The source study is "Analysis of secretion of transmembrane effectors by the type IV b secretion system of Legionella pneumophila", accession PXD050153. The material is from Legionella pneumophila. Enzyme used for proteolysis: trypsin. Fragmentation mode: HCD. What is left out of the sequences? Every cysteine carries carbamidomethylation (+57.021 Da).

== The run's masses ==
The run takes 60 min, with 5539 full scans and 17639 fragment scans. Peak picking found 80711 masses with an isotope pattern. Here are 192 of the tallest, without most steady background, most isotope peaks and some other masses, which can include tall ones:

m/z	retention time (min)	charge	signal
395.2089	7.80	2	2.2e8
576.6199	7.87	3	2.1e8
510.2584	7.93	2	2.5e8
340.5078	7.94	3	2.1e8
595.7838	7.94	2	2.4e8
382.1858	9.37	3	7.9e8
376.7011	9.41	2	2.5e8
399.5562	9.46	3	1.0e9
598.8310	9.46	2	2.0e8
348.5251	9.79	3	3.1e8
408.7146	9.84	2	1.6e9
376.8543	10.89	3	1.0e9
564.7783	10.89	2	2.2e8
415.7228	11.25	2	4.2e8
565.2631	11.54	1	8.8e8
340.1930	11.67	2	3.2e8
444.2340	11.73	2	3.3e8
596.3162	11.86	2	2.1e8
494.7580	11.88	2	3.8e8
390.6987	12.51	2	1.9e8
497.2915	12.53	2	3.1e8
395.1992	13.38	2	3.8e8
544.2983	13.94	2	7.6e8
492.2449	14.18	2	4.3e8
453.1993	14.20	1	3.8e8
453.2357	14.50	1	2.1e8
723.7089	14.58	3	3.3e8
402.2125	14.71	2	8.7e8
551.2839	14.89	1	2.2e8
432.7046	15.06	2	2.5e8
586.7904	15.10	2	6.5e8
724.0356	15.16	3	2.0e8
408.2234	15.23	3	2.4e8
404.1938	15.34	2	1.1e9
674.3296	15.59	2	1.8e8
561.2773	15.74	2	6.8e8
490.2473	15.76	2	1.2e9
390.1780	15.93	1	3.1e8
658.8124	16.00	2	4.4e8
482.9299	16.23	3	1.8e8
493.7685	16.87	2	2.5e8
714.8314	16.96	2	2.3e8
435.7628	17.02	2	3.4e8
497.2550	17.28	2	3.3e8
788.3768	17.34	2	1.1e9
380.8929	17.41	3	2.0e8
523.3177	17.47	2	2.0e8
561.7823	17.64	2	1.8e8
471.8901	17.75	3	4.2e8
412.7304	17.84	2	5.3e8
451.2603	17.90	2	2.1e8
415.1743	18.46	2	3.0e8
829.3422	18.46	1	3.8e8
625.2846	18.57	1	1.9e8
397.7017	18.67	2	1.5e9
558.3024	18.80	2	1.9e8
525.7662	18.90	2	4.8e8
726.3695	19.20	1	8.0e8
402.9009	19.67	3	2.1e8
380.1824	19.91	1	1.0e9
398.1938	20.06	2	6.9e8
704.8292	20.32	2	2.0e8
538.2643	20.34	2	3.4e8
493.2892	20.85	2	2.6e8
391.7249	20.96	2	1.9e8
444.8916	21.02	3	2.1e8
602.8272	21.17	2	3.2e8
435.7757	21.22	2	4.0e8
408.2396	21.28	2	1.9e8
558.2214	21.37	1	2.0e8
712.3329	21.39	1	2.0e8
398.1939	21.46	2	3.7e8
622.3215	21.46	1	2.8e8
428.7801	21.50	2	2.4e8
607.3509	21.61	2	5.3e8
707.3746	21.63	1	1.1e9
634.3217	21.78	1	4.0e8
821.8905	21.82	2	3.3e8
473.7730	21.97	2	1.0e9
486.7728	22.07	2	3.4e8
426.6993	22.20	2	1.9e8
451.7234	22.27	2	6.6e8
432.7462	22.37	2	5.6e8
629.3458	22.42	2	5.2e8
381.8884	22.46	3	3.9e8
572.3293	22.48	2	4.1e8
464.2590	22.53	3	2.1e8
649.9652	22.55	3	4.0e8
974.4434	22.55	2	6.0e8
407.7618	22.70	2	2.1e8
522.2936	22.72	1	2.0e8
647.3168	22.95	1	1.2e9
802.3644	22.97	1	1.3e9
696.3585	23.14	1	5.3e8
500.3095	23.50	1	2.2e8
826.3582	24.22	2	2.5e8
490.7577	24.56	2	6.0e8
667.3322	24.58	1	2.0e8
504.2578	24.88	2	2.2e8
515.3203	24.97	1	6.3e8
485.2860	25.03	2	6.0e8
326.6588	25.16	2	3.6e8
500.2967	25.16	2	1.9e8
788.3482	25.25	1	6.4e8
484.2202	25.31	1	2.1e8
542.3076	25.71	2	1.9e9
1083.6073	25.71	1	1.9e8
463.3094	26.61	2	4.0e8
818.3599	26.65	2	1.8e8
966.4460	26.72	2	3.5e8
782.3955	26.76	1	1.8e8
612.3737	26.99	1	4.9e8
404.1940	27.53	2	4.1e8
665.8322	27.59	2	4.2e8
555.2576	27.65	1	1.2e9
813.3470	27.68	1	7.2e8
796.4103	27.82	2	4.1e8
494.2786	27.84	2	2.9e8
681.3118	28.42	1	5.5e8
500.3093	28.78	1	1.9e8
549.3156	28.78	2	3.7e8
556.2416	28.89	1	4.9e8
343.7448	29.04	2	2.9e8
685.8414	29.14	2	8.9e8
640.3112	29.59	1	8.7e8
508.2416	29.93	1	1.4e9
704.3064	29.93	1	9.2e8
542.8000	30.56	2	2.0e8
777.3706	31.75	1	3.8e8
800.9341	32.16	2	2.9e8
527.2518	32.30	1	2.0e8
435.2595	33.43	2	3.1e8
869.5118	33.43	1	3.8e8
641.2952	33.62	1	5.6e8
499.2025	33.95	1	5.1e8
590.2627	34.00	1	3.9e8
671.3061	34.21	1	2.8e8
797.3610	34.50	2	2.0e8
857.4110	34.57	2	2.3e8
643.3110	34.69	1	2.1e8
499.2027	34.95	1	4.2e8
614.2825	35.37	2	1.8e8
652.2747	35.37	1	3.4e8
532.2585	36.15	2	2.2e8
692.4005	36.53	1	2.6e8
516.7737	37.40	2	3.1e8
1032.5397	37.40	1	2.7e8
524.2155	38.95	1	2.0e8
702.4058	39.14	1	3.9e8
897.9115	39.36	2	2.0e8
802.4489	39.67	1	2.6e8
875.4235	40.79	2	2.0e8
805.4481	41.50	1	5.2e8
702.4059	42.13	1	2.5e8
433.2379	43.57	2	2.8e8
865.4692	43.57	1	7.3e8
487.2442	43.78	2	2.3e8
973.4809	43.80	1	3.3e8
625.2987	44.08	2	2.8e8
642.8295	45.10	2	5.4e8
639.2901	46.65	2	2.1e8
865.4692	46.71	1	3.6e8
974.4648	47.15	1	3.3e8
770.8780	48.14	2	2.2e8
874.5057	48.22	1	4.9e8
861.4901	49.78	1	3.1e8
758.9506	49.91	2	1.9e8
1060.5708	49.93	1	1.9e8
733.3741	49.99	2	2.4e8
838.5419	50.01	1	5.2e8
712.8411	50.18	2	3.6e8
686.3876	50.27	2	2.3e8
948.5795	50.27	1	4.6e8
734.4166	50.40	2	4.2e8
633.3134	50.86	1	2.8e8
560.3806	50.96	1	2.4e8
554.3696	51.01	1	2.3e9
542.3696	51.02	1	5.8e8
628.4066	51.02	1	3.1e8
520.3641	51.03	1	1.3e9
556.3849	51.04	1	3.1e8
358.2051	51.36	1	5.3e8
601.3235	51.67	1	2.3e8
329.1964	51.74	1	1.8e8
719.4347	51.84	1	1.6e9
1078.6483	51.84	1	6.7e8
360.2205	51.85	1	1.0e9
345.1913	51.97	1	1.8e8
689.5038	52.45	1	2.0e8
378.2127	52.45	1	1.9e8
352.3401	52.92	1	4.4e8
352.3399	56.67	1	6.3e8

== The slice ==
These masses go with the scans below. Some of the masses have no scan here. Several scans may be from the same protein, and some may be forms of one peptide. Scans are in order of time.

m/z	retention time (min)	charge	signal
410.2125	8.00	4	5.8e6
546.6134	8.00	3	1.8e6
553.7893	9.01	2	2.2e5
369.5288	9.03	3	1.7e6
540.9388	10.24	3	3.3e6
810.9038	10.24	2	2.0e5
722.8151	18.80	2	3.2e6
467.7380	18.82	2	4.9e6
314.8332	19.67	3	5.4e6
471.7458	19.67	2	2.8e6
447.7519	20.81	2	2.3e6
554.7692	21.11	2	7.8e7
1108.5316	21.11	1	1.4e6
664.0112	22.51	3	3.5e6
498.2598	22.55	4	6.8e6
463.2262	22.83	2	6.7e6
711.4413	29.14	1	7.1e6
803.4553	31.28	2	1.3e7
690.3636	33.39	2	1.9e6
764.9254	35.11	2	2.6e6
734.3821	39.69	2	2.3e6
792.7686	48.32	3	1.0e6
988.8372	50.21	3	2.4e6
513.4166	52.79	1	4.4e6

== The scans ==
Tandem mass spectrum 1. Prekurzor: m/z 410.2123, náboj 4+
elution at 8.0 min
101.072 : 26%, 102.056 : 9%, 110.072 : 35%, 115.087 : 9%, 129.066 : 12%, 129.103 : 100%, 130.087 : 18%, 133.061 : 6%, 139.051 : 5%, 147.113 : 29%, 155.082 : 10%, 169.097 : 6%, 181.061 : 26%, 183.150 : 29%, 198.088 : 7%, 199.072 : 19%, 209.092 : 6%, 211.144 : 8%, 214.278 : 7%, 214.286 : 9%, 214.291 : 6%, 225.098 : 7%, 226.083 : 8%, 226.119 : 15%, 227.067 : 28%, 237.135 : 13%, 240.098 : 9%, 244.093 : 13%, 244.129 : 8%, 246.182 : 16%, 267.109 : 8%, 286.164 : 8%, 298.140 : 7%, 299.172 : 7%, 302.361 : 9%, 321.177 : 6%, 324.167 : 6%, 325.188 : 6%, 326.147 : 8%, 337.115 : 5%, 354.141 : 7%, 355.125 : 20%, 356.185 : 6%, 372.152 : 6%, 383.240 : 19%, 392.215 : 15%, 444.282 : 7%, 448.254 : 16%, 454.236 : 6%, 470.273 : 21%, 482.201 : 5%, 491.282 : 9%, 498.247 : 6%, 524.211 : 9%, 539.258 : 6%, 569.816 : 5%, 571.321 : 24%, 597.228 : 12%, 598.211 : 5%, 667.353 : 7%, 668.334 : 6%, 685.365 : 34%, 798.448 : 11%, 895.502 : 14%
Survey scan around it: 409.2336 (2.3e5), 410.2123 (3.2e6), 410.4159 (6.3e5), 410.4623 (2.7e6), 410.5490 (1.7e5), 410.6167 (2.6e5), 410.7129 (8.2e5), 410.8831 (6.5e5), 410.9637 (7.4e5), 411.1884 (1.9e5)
Putative peptide: QDQQDKPINTSHVK
How sure: high
Close rivals: n/a
Fragment matches: 129.103 -> y(1)-H2O, 110.072 -> Imm-H, 685.365 -> y(6), 183.150 -> int(PI-CO), 147.113 -> y(1), 227.067 -> b(2)-NH3, 101.072 -> a(1), 571.321 -> y(5), 470.273 -> y(4), 355.125 -> b(3)-NH3, 383.240 -> y(3), 130.087 -> y(1)-NH3, 448.254 -> y(8)²⁺, 246.182 -> y(2), 895.502 -> y(8), 244.093 -> b(2), 237.135 -> int(HV), 597.228 -> b(5)-H2O, 798.448 -> y(7), 226.083 -> b(2)-H2O, 211.144 -> int(PI), 244.129 -> int(DK), 286.164 -> y(5)²⁺, 326.147 -> int(TSH), 354.141 -> b(3)-H2O, 225.098 -> int(SH), 299.172 -> y(8)³⁺, 667.353 -> y(6)-H2O, 324.167 -> int(SHV), 668.334 -> y(6)-NH3, 372.152 -> b(3), 325.188 -> int(PIN), 482.201 -> b(4)-H2O, 569.816 -> y(10)²⁺, 598.211 -> b(5)-NH3

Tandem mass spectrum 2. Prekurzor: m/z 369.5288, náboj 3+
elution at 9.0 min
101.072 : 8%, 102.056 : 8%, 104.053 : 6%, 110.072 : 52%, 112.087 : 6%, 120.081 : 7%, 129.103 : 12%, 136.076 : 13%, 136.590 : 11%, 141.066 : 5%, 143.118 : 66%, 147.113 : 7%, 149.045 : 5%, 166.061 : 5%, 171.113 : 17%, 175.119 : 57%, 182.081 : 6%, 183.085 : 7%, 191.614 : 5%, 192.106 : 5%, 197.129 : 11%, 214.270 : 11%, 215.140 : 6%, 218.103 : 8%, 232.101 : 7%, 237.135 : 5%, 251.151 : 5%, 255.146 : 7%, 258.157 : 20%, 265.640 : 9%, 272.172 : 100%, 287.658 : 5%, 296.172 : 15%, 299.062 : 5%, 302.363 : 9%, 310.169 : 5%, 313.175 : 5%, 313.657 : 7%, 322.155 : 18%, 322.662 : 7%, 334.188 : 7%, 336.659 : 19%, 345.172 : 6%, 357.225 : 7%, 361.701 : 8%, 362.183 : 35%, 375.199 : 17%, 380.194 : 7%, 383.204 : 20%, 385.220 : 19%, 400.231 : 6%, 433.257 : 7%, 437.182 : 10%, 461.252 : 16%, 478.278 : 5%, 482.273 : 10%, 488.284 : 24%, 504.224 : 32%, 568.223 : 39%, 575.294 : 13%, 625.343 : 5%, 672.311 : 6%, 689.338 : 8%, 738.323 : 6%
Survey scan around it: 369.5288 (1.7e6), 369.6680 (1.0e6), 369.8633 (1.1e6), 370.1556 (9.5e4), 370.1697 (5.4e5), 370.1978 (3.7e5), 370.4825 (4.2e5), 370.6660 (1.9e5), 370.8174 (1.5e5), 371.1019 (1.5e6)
Putative peptide: ELHVNNQPR
How sure: fairly high
Close rivals: n/a
Fragment matches: 272.172 -> y(2), 175.119 -> y(1), 110.072 -> Imm-H, 362.183 -> b(3)-H2O, 383.204 -> y(3)-NH3, 461.252 -> b(4)-H2O, 575.294 -> b(5)-H2O, 136.590 -> y(2)²⁺, 101.072 -> Imm-Q, 689.338 -> b(6)-H2O, 102.056 -> a(1), 255.146 -> y(2)-NH3, 380.194 -> b(3), 215.140 -> a(2), 345.172 -> b(6)-H2O²⁺, 400.231 -> y(3), 112.087 -> Imm-R-NH3, 192.106 -> y(3)-NH3²⁺

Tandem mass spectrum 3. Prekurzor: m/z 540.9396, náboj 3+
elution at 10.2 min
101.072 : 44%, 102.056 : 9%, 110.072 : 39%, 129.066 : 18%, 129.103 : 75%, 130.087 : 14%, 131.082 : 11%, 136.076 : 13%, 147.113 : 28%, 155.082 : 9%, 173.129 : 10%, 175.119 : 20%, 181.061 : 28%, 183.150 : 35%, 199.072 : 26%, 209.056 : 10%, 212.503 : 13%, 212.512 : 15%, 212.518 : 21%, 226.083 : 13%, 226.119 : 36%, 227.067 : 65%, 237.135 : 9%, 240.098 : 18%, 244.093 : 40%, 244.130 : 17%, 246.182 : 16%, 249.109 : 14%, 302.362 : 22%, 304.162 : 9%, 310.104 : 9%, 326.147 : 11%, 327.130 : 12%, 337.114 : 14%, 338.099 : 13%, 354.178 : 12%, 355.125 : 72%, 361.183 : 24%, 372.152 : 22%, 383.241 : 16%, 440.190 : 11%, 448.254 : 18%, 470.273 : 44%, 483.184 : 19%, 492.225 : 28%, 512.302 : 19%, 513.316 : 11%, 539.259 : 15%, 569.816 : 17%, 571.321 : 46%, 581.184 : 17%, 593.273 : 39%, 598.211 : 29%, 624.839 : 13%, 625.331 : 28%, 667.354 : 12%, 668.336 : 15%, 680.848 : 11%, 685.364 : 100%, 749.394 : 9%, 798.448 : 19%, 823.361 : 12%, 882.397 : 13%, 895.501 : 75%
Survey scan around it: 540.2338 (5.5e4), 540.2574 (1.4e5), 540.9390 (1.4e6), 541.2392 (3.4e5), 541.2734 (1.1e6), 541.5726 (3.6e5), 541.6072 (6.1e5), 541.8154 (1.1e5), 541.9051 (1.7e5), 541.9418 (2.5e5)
Against scan 1, the neutral mass is about 17.02 Da lighter. Shared peaks include scan 1's y(3), y(4), y(5), y(6), y(7), y(8), y(8)²⁺ and y(10)²⁺. Moved by the same mass: that scan's b(2) to 227.067, b(3) to 355.125.
Putative peptide: (pyro)-QDQQDKPINTSHVK
How sure: high
Close rivals: n/a
Fragment matches: 685.364 -> y(6), 129.103 -> y(1)-H2O, 895.501 -> y(8), 355.125 -> b(3), 227.067 -> b(2), 571.321 -> y(5), 470.273 -> y(4), 101.072 -> Imm-Q, 244.093 -> int(DQ), 110.072 -> Imm-H, 598.211 -> b(5), 625.331 -> y(11)-NH3²⁺, 147.113 -> y(1), 199.072 -> a(2), 372.152 -> int(DQQ), 483.184 -> b(4), 798.448 -> y(7), 512.302 -> y(9)²⁺, 448.254 -> y(8)²⁺, 244.130 -> int(DK), 581.184 -> b(5)-NH3, 569.816 -> y(10)²⁺, 383.241 -> y(3), 246.182 -> y(2), 668.336 -> y(6)-NH3, 337.114 -> b(3)-H2O, 130.087 -> y(1)-NH3, 338.099 -> b(3)-NH3, 624.839 -> y(11)-H2O²⁺, 823.361 -> b(7), 667.354 -> y(6)-H2O, 327.130 -> a(3), 326.147 -> int(TSH), 440.190 -> int(NTSH), 209.056 -> b(2)-H2O, 237.135 -> int(HV)

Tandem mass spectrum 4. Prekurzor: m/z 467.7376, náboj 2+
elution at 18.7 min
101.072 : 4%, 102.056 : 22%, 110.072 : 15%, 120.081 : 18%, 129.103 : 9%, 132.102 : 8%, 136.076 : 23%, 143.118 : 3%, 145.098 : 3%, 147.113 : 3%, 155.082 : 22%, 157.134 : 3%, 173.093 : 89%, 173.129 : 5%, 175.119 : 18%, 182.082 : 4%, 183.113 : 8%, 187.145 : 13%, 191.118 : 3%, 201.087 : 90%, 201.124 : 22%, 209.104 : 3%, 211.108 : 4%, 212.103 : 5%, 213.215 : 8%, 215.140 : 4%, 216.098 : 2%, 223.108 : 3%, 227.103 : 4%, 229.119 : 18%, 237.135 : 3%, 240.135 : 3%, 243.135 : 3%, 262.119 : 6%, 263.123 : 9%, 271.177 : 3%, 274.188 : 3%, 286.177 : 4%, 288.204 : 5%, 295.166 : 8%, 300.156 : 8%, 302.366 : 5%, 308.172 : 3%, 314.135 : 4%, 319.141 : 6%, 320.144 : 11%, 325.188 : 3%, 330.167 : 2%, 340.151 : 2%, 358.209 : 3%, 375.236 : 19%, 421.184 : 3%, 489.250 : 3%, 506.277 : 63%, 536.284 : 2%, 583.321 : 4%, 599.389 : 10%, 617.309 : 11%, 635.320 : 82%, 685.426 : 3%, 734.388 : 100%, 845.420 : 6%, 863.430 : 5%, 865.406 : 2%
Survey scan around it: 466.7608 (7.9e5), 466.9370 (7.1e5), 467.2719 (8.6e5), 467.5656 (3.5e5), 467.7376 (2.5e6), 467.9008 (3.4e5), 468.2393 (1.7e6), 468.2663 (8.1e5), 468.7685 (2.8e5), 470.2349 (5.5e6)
Putative peptide: AEVEMSIR
How sure: high
Close rivals: n/a
Fragment matches: 734.388 -> y(6), 201.087 -> b(2), 173.093 -> a(2), 635.320 -> y(5), 506.277 -> y(4), 201.124 -> int(SI), 102.056 -> Imm-E, 375.236 -> y(3), 229.119 -> int(EV), 175.119 -> y(1), 617.309 -> y(5)-H2O, 300.156 -> b(3), 183.113 -> int(SI-H2O), 845.420 -> y(7)-H2O, 288.204 -> y(2), 173.129 -> int(SI-CO), 863.430 -> y(7), 211.108 -> int(EV-H2O), 358.209 -> y(3)-NH3, 489.250 -> y(4)-NH3, 271.177 -> y(2)-NH3

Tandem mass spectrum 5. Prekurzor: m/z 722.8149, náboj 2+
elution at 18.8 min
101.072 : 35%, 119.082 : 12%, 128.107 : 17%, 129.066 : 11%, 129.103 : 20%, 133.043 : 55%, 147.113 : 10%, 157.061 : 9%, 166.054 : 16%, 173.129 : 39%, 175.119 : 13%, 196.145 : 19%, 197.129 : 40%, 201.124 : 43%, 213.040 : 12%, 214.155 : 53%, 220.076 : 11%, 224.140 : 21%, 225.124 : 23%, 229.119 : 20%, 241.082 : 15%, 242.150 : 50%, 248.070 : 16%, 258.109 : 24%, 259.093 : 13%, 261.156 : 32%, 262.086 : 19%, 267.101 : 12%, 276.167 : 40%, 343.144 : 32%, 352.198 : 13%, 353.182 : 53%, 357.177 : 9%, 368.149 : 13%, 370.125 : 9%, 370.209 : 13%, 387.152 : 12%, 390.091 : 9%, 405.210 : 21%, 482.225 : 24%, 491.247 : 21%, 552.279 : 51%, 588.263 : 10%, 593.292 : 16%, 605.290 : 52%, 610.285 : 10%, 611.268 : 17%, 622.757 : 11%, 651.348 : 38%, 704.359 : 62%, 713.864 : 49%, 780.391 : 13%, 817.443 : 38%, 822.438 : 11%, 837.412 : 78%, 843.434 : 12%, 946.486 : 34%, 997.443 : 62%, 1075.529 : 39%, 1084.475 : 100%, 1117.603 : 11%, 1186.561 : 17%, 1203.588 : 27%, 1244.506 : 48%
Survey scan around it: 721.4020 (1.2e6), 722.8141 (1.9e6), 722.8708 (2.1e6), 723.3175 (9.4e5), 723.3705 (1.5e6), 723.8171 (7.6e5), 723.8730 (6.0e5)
Putative peptide: VTCSCGEVFETR
How sure: high
Close rivals: n/a
Fragment matches: 1084.475 -> y(9), 837.412 -> y(7), 997.443 -> y(8), 133.043 -> Imm-C(cam), 552.279 -> y(4), 1244.506 -> y(10), 201.124 -> b(2), 276.167 -> y(2), 173.129 -> a(2), 651.348 -> y(5), 343.144 -> b(3)-H2O, 405.210 -> y(3), 780.391 -> y(6), 175.119 -> y(1), 622.757 -> y(10)²⁺

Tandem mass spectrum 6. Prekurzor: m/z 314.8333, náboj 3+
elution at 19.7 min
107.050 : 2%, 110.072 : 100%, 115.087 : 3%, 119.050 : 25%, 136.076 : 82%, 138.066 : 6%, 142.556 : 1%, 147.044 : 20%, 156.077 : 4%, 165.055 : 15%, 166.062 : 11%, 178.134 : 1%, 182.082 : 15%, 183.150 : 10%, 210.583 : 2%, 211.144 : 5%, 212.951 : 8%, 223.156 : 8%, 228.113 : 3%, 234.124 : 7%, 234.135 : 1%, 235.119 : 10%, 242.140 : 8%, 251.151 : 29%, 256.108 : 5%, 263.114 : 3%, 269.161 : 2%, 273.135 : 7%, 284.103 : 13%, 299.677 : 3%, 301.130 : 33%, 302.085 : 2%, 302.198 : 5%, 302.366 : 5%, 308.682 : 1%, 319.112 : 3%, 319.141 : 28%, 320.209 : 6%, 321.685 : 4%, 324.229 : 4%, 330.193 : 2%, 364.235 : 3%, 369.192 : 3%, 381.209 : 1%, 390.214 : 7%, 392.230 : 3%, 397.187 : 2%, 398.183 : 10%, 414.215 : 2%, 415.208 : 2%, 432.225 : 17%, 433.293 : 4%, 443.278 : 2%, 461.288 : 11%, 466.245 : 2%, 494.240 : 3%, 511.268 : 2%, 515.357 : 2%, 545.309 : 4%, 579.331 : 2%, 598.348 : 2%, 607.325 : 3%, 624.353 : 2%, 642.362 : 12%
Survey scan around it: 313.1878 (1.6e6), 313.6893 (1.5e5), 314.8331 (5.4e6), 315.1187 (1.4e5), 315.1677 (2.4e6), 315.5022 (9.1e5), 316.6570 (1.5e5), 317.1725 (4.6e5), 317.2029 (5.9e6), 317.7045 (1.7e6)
Putative peptide: YHPILHY
How sure: high
Close rivals: n/a
Fragment matches: 110.072 -> Imm-H, 136.076 -> Imm-Y, 301.130 -> b(2), 251.151 -> int(LH), 319.141 -> y(2), 432.225 -> y(3), 182.082 -> y(1), 642.362 -> y(5), 461.288 -> int(HPIL), 183.150 -> int(PI-CO), 235.119 -> int(HP), 398.183 -> b(3), 223.156 -> int(LH-CO), 273.135 -> a(2), 390.214 -> y(6)²⁺, 211.144 -> int(PI), 545.309 -> y(4), 321.685 -> y(5)²⁺, 324.229 -> int(PIL), 364.235 -> int(ILH), 624.353 -> b(5), 511.268 -> b(4), 414.215 -> y(3)-H2O, 381.209 -> b(6)²⁺

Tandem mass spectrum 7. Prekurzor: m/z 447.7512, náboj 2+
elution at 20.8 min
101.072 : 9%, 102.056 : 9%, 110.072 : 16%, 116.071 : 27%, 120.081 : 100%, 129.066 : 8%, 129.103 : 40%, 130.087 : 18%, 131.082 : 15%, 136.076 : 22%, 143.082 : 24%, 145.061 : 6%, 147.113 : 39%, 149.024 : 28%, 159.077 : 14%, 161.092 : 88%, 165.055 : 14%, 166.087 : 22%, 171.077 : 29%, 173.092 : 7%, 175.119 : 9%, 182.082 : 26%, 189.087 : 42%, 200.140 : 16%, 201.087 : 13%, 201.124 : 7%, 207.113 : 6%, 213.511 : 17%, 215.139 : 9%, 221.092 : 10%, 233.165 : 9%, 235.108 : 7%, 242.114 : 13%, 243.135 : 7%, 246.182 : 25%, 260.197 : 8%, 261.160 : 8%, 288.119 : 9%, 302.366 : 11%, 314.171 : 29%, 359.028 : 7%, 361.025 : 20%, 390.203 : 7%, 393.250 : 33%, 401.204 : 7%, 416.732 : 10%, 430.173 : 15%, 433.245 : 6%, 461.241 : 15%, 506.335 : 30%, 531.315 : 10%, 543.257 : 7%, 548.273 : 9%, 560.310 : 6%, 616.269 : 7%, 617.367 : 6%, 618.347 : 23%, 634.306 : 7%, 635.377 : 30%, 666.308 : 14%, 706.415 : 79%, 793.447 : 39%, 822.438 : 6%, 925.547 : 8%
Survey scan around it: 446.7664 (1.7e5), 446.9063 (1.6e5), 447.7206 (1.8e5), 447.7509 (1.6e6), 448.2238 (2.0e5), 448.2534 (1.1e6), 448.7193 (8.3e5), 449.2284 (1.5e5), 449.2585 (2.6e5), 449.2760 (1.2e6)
Putative peptide: TSAEIFVK
How sure: high
Close rivals: n/a
Fragment matches: 120.081 -> Imm-F, 161.092 -> a(2), 706.415 -> y(6), 189.087 -> b(2), 129.103 -> y(1)-H2O, 793.447 -> y(7), 147.113 -> y(1), 393.250 -> y(3), 506.335 -> y(4), 635.377 -> y(5), 171.077 -> b(2)-H2O, 314.171 -> int(AEI), 246.182 -> y(2), 618.347 -> y(5)-NH3, 130.087 -> y(1)-NH3, 461.241 -> int(AEIF), 131.082 -> int(SA-CO), 159.077 -> int(SA), 201.087 -> int(AE), 242.114 -> b(3)-H2O, 288.119 -> int(SAE), 215.139 -> int(EI-CO), 233.165 -> int(IF-CO), 102.056 -> Imm-E, 261.160 -> int(IF), 390.203 -> int(EIF), 401.204 -> int(SAEI), 243.135 -> int(EI), 173.092 -> int(AE-CO), 617.367 -> y(5)-H2O

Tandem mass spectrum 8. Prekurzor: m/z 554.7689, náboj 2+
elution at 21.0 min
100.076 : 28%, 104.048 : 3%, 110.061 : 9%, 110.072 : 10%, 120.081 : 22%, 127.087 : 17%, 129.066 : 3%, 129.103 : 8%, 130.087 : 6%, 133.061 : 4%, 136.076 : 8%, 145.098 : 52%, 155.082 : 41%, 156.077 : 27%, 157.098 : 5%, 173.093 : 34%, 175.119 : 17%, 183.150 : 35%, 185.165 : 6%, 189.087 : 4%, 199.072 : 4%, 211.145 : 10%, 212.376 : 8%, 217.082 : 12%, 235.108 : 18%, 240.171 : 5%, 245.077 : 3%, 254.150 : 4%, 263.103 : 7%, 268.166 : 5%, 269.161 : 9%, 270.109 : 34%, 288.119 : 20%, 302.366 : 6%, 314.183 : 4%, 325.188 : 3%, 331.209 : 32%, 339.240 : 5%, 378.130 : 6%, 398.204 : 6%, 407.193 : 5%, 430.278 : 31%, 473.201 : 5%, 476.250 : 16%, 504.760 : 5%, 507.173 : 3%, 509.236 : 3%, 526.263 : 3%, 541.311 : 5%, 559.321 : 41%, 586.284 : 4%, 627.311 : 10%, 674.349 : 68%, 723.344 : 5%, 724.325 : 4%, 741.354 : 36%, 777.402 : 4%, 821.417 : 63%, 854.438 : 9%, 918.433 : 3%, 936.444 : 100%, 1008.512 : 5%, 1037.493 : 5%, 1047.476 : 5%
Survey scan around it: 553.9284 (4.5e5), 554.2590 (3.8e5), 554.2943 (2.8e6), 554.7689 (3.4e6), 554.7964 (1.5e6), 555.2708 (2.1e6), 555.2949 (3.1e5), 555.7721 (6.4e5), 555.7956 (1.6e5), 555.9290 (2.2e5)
Putative peptide: ATDFDEVGVR
How sure: high
Close rivals: n/a
Fragment matches: 936.444 -> y(8), 674.349 -> y(6), 821.417 -> y(7), 145.098 -> a(2), 155.082 -> b(2)-H2O, 559.321 -> y(5), 173.093 -> b(2), 270.109 -> b(3)-H2O, 331.209 -> y(3), 430.278 -> y(4), 120.081 -> Imm-F, 288.119 -> b(3), 235.108 -> int(DF-CO), 175.119 -> y(1), 217.082 -> int(TD), 129.103 -> int(VG-CO), 263.103 -> int(DF), 378.130 -> int(DFD), 1037.493 -> y(9), 541.311 -> y(5)-H2O, 157.098 -> int(VG), 189.087 -> int(TD-CO), 199.072 -> int(TD-H2O), 314.183 -> y(3)-NH3, 507.173 -> int(DFDE), 245.077 -> int(DE), 918.433 -> y(8)-H2O

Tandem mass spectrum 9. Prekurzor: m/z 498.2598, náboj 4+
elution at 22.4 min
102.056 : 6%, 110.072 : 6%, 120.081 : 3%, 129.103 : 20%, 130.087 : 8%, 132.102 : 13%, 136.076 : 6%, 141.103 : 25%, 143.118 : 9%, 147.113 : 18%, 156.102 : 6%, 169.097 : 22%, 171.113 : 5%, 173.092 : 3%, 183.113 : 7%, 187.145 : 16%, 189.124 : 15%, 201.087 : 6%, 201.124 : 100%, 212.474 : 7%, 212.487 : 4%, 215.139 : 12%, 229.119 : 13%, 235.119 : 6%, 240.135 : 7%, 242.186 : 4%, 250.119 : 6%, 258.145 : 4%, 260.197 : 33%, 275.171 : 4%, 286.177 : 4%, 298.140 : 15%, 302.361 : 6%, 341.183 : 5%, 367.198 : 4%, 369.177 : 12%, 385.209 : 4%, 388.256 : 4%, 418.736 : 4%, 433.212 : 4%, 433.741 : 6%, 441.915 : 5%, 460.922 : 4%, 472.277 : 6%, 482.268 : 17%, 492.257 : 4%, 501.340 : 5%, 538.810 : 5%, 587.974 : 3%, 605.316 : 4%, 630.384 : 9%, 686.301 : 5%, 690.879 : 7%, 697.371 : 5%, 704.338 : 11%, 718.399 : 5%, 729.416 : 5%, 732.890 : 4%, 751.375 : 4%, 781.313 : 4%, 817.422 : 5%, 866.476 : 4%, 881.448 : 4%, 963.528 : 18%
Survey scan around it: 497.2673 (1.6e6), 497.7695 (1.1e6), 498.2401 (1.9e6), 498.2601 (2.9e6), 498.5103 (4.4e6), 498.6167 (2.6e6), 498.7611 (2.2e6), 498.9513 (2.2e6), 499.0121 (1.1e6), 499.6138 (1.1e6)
Putative peptide: DIPAEASTEIPHEKPDIK
How sure: high
Close rivals: n/a
Fragment matches: 201.124 -> a(2), 260.197 -> y(2), 141.103 -> int(PA-CO), 169.097 -> int(PA), 129.103 -> y(1)-H2O, 963.528 -> y(8), 147.113 -> y(1), 482.268 -> y(8)²⁺, 298.140 -> int(PAE), 229.119 -> b(2), 369.177 -> int(PAEA), 704.338 -> int(PHEKPD), 130.087 -> y(1)-NH3, 240.135 -> int(EK-H2O), 472.277 -> y(4), 201.087 -> int(AE), 235.119 -> int(PH), 110.072 -> Imm-H, 433.741 -> y(7)²⁺, 102.056 -> Imm-E, 341.183 -> int(KPD), 729.416 -> y(6), 538.810 -> y(9)²⁺, 697.371 -> y(12)²⁺, 258.145 -> int(EK), 492.257 -> int(PHEK), 732.890 -> y(13)²⁺, 242.186 -> y(2)-H2O, 866.476 -> y(7), 173.092 -> int(AE-CO), 587.974 -> y(16)³⁺
Another precursor seems to contribute: IGHDKEALELLQK (3+, m/z 498.62): 171.113 -> b(2), 275.171 -> y(2), 388.256 -> y(3), 501.340 -> y(4), 630.384 -> y(5), 751.375 -> b(7)

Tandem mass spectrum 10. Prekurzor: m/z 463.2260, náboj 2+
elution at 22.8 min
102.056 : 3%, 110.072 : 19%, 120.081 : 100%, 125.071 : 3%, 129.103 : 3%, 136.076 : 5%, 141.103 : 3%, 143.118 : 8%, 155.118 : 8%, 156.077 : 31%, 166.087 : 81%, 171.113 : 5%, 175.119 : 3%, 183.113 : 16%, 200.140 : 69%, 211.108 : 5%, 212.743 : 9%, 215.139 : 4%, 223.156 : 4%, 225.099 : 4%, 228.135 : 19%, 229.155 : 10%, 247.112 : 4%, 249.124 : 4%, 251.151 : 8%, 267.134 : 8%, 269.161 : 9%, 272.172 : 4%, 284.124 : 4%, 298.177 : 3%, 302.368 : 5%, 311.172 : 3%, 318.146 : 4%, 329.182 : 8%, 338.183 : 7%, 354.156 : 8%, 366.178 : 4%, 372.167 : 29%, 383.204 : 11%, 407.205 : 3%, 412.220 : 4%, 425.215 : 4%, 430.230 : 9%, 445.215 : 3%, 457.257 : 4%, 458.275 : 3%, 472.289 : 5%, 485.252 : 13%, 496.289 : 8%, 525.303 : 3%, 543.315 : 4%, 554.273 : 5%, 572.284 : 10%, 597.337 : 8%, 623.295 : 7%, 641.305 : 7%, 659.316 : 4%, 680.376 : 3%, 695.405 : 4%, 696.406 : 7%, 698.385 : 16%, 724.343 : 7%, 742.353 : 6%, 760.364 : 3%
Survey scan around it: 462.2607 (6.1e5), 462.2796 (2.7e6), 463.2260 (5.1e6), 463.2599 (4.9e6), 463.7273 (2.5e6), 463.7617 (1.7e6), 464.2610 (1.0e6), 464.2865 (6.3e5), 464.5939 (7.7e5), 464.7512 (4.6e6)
Putative peptide: FSHISSTF
How sure: high
Close rivals: n/a
Fragment matches: 120.081 -> Imm-F, 166.087 -> y(1), 372.167 -> b(3), 110.072 -> Imm-H, 485.252 -> b(4), 572.284 -> b(5), 251.151 -> int(HI), 354.156 -> b(3)-H2O, 267.134 -> y(2), 641.305 -> b(6)-H2O, 338.183 -> int(SHI), 742.353 -> b(7)-H2O, 225.099 -> int(SH), 249.124 -> y(2)-H2O, 223.156 -> int(HI-CO), 425.215 -> int(SHIS), 457.257 -> a(4), 659.316 -> b(6), 760.364 -> b(7)

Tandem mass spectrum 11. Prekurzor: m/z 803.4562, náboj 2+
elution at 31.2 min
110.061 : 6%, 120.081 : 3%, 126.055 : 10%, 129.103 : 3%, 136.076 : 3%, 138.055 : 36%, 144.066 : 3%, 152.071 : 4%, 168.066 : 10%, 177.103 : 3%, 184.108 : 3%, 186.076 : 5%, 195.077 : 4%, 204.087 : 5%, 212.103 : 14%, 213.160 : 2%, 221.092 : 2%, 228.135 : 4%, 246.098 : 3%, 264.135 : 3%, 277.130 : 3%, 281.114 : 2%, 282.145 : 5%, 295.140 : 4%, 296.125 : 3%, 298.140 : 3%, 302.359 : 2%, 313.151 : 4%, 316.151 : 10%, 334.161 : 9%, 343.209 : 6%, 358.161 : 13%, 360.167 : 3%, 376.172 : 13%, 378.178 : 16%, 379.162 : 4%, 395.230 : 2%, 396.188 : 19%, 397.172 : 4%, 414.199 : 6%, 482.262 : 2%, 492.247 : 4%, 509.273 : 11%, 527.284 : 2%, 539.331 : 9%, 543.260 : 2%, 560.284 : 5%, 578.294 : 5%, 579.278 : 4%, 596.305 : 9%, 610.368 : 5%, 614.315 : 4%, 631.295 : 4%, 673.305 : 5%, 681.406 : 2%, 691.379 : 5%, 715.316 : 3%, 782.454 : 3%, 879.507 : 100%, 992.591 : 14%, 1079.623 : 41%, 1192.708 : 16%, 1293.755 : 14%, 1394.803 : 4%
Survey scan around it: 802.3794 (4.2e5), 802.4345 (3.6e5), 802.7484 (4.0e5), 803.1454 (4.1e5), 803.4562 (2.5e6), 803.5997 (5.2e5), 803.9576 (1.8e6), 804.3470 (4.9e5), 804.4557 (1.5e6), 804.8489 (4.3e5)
Putative peptide: NPTTISLPTAAPVPAR
How sure: high
Close rivals: n/a
Fragment matches: 879.507 -> y(9), 1079.623 -> y(11), 396.188 -> b(4)-H2O, 1192.708 -> y(12), 212.103 -> b(2), 992.591 -> y(10), 1293.755 -> y(13), 509.273 -> b(5)-H2O, 596.305 -> b(6)-H2O, 539.331 -> y(5), 414.199 -> b(4), 343.209 -> y(3), 610.368 -> y(6), 614.315 -> b(6), 195.077 -> b(2)-NH3, 295.140 -> b(3)-H2O, 397.172 -> b(4)-NH3, 313.151 -> b(3), 1394.803 -> y(14), 184.108 -> a(2), 296.125 -> b(3)-NH3, 782.454 -> y(8), 527.284 -> b(5), 681.406 -> y(7)

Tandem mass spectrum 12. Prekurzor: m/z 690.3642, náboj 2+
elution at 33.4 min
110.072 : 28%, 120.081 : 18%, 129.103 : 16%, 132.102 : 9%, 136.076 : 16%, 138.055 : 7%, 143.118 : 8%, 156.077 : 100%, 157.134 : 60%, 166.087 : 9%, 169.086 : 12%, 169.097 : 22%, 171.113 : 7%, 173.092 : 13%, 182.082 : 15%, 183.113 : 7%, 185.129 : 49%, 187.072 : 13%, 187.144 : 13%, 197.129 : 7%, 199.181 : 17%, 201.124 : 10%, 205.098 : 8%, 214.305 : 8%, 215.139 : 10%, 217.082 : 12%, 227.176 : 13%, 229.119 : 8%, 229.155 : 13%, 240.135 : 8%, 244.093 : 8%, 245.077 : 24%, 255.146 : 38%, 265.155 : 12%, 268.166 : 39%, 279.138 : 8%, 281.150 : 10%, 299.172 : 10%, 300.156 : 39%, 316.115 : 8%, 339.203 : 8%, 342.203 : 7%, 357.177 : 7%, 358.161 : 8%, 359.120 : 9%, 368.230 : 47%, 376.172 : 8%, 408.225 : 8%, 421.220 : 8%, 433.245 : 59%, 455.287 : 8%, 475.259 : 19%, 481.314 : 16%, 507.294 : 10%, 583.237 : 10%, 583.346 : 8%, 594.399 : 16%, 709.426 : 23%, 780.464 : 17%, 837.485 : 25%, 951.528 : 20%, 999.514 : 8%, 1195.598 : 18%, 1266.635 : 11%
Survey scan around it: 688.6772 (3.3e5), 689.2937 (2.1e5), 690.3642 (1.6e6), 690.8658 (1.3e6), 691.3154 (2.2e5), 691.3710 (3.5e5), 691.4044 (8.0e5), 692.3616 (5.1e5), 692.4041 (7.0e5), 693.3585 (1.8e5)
Putative peptide: IADENGADLILVH
How sure: high
Close rivals: n/a
Fragment matches: 156.077 -> y(1), 157.134 -> a(2), 185.129 -> b(2), 368.230 -> y(3), 300.156 -> b(3), 255.146 -> y(2), 110.072 -> Imm-H, 837.485 -> y(8), 245.077 -> int(DE), 709.426 -> y(6), 951.528 -> y(9), 1195.598 -> y(11), 199.181 -> int(LI-CO), 780.464 -> y(7), 481.314 -> y(4), 594.399 -> y(5), 227.176 -> int(LI), 187.072 -> int(AD), 217.082 -> int(DE-CO), 1266.635 -> y(12), 201.124 -> int(DL-CO), 583.237 -> b(6)-NH3, 359.120 -> int(DEN), 244.093 -> int(EN), 229.119 -> int(DL), 316.115 -> int(ADE), 455.287 -> int(DLIL), 357.177 -> int(GADL), 342.203 -> int(DLI)

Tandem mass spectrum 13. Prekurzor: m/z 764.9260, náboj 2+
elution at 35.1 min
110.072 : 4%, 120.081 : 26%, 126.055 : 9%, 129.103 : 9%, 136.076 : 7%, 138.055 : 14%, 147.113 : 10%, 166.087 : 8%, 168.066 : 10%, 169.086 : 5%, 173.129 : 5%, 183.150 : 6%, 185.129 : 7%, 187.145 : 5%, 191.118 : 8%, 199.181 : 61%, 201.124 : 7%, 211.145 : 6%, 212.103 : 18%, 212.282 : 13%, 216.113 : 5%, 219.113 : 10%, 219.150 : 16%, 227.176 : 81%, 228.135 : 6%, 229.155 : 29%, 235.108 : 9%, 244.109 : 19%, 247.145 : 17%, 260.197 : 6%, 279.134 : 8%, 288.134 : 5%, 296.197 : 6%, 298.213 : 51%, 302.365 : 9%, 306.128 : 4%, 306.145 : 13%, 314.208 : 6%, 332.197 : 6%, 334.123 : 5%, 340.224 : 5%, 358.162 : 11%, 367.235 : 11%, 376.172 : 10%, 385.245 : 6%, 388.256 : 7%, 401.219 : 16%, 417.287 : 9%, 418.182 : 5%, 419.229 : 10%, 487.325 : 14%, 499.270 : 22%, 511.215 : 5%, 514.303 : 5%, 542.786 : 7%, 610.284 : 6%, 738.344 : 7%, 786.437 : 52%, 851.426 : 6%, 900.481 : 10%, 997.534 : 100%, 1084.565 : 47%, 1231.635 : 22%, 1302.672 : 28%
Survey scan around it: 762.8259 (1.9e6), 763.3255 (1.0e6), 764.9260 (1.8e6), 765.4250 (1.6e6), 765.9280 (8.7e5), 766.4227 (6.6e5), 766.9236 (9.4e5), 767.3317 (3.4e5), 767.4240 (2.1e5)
Putative peptide: ILAFSPNPSDVQIK
How sure: high
Close rivals: n/a
Fragment matches: 997.534 -> y(9), 227.176 -> b(2), 199.181 -> a(2), 786.437 -> y(7), 298.213 -> b(3), 1084.565 -> y(10), 1302.672 -> y(12), 120.081 -> Imm-F, 1231.635 -> y(11), 499.270 -> y(9)²⁺, 212.103 -> int(PN), 487.325 -> y(4), 306.145 -> int(AFS), 147.113 -> y(1), 900.481 -> y(8), 419.229 -> int(LAFS), 219.113 -> int(AF), 235.108 -> int(FS), 129.103 -> y(1)-H2O, 191.118 -> int(AF-CO), 185.129 -> int(LA), 542.786 -> y(10)²⁺, 388.256 -> y(3), 260.197 -> y(2), 228.135 -> int(VQ), 332.197 -> int(LAF), 610.284 -> int(PNPSDV), 288.134 -> int(AFS-H2O), 511.215 -> int(PNPSD), 514.303 -> b(5)-H2O

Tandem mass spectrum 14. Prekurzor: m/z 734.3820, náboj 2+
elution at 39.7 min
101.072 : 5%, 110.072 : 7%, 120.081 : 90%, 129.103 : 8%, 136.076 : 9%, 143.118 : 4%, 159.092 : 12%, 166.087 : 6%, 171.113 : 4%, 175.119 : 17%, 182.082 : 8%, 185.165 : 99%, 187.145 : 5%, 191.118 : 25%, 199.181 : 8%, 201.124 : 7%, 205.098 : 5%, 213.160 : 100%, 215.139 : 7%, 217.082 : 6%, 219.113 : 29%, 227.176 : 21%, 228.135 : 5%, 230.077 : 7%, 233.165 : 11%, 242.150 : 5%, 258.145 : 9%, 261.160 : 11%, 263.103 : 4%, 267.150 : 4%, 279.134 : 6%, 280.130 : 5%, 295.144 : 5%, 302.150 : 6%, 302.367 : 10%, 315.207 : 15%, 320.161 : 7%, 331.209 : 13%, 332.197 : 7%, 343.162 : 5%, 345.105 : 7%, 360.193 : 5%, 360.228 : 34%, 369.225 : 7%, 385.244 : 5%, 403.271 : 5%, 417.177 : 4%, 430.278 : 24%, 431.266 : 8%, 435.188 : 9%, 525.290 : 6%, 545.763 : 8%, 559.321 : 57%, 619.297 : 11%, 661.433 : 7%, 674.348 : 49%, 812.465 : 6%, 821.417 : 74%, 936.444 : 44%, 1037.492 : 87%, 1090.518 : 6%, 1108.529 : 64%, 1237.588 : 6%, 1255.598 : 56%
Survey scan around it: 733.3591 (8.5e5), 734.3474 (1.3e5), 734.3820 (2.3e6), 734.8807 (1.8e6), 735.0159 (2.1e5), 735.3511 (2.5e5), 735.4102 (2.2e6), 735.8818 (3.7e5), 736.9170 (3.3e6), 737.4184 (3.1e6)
Against scan 8, the neutral mass is about 359.23 Da heavier. The peaks in common include that scan's y(1), y(3), y(4), y(5), y(6), y(7), y(8) and y(9).
Putative peptide: VLFATDFDEVGVR
How sure: high
Close rivals: n/a
Fragment matches: 213.160 -> b(2), 185.165 -> a(2), 120.081 -> Imm-F, 1037.492 -> y(9), 821.417 -> y(7), 1108.529 -> y(10), 559.321 -> y(5), 1255.598 -> y(11), 674.348 -> y(6), 936.444 -> y(8), 360.228 -> b(3), 219.113 -> int(FA), 191.118 -> int(FA-CO), 430.278 -> y(4), 175.119 -> y(1), 331.209 -> y(3), 261.160 -> int(LF), 233.165 -> int(LF-CO), 619.297 -> y(11)-H2O²⁺, 435.188 -> int(FATD), 431.266 -> b(4), 545.763 -> y(10)-H2O²⁺, 320.161 -> int(FAT), 332.197 -> int(LFA), 1237.588 -> y(11)-H2O, 302.150 -> int(FAT-H2O), 1090.518 -> y(10)-H2O, 217.082 -> int(TD), 403.271 -> a(4), 263.103 -> int(DF)

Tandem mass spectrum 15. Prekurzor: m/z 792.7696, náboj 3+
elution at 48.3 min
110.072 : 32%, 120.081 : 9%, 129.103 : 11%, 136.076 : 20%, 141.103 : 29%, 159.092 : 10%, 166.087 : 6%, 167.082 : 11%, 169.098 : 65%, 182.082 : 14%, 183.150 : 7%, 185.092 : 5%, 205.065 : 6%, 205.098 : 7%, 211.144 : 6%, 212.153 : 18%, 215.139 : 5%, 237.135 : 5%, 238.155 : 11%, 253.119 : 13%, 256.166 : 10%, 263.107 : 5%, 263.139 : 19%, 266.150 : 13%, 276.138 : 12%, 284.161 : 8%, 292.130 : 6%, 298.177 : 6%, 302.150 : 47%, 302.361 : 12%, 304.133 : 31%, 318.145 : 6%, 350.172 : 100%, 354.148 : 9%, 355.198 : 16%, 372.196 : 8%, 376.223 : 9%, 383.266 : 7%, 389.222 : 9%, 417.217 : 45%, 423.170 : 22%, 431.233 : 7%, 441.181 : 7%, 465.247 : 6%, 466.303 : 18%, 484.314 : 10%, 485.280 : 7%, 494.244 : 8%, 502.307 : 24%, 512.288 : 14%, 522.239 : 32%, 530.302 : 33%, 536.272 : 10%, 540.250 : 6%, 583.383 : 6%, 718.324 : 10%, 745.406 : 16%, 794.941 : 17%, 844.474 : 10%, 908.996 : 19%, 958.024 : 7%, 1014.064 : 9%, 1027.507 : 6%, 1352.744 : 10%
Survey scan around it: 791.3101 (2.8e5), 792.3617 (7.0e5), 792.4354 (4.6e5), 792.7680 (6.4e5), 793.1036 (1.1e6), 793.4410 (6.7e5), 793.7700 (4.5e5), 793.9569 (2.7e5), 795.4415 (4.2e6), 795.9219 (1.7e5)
Putative peptide: KIADENGADLILVHVVEPIPAY
How sure: fairly high
Close rivals: n/a
Fragment matches: 350.172 -> y(3), 110.072 -> Imm-H, 136.076 -> Imm-Y, 908.996 -> b(17)²⁺, 794.941 -> b(15)²⁺, 745.406 -> b(14)²⁺, 182.082 -> y(1), 253.119 -> y(2), 1352.744 -> b(13), 844.474 -> b(16)²⁺, 1014.064 -> b(19)²⁺, 465.247 -> int(HVVE), 1027.507 -> b(10)

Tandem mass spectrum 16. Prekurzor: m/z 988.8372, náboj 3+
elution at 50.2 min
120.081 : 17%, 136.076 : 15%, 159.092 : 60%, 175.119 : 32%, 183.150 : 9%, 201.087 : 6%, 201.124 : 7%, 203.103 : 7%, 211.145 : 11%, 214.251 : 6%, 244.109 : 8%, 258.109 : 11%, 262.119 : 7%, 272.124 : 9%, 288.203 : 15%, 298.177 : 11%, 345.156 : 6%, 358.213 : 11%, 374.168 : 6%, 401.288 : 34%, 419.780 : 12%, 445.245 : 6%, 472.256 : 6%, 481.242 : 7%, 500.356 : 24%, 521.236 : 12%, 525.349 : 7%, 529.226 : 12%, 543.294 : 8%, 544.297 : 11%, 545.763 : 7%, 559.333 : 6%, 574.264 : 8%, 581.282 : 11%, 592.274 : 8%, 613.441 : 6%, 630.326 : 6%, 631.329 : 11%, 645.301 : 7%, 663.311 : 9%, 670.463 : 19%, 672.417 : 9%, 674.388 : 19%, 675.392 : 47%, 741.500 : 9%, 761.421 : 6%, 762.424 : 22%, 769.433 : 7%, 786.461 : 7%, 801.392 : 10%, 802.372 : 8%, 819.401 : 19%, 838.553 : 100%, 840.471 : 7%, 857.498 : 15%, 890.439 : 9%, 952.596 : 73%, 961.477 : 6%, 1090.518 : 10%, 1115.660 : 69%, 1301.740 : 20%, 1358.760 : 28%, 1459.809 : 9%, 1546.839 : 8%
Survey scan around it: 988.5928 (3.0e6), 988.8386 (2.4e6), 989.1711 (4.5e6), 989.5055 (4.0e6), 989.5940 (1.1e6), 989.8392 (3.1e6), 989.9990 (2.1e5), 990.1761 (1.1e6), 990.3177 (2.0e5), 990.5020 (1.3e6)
Putative peptide: no peptide assigned

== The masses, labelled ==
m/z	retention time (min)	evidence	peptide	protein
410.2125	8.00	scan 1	QDQQDKPINTSHVK	Peptidase, M23/M37 family (A0A378K3E8)
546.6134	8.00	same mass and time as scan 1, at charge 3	QDQQDKPINTSHVK	Peptidase, M23/M37 family (A0A378K3E8)
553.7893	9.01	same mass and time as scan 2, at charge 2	ELHVNNQPR	Peptidase, M23/M37 family (A0A378K3E8)
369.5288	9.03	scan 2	ELHVNNQPR	Peptidase, M23/M37 family (A0A378K3E8)
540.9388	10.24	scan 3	(pyro)-QDQQDKPINTSHVK	Peptidase, M23/M37 family (A0A378K3E8)
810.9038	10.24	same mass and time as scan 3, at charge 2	(pyro)-QDQQDKPINTSHVK	Peptidase, M23/M37 family (A0A378K3E8)
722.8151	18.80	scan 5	VTCSCGEVFETR	rpmE
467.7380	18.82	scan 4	AEVEMSIR	uspA
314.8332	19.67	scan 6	YHPILHY	Peptidase, M23/M37 family (A0A378K3E8)
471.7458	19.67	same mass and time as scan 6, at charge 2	YHPILHY	Peptidase, M23/M37 family (A0A378K3E8)
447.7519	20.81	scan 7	TSAEIFVK	FecR domain-containing protein (A0AAN5PXK8)
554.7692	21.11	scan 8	ATDFDEVGVR	uspA
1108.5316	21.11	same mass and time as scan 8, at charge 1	ATDFDEVGVR	uspA
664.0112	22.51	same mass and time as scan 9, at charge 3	DIPAEASTEIPHEKPDIK	Peptidase, M23/M37 family (A0A378K3E8)
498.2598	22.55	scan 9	DIPAEASTEIPHEKPDIK	Peptidase, M23/M37 family (A0A378K3E8)
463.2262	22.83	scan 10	FSHISSTF	Peptidase, M23/M37 family (A0A378K3E8)
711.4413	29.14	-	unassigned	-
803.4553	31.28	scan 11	NPTTISLPTAAPVPAR	Peptidase, M23/M37 family (A0A378K3E8)
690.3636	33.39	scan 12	IADENGADLILVH	uspA
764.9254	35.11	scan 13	ILAFSPNPSDVQIK	FecR domain-containing protein (A0AAN5PXK8)
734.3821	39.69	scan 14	VLFATDFDEVGVR	uspA
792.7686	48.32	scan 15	KIADENGADLILVHVVEPIPAY	uspA
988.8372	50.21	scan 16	unassigned	-
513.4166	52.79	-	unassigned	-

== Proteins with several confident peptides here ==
- Scans 1, 2, 3, 6, 9, 10 and 11: 6 peptides of Peptidase, M23/M37 family (NCTC12000_00705, A0A378K3E8). These scans cover residues 63-80, 90-103, 311-318, 323-329 and 418-442 of its 477 residues.
- Scans 4, 8, 12, 14 and 15: 5 peptides of Universal stress protein (uspA, A0A130PQU0). These scans cover residues 5-17, 24-45 and 54-61 of its 143 residues.
- Scans 7 and 13: 2 peptides of FecR domain-containing protein (JBK99_00975, A0AAN5PXK8). These scans cover residues 82-95 and 127-134 of its 262 residues.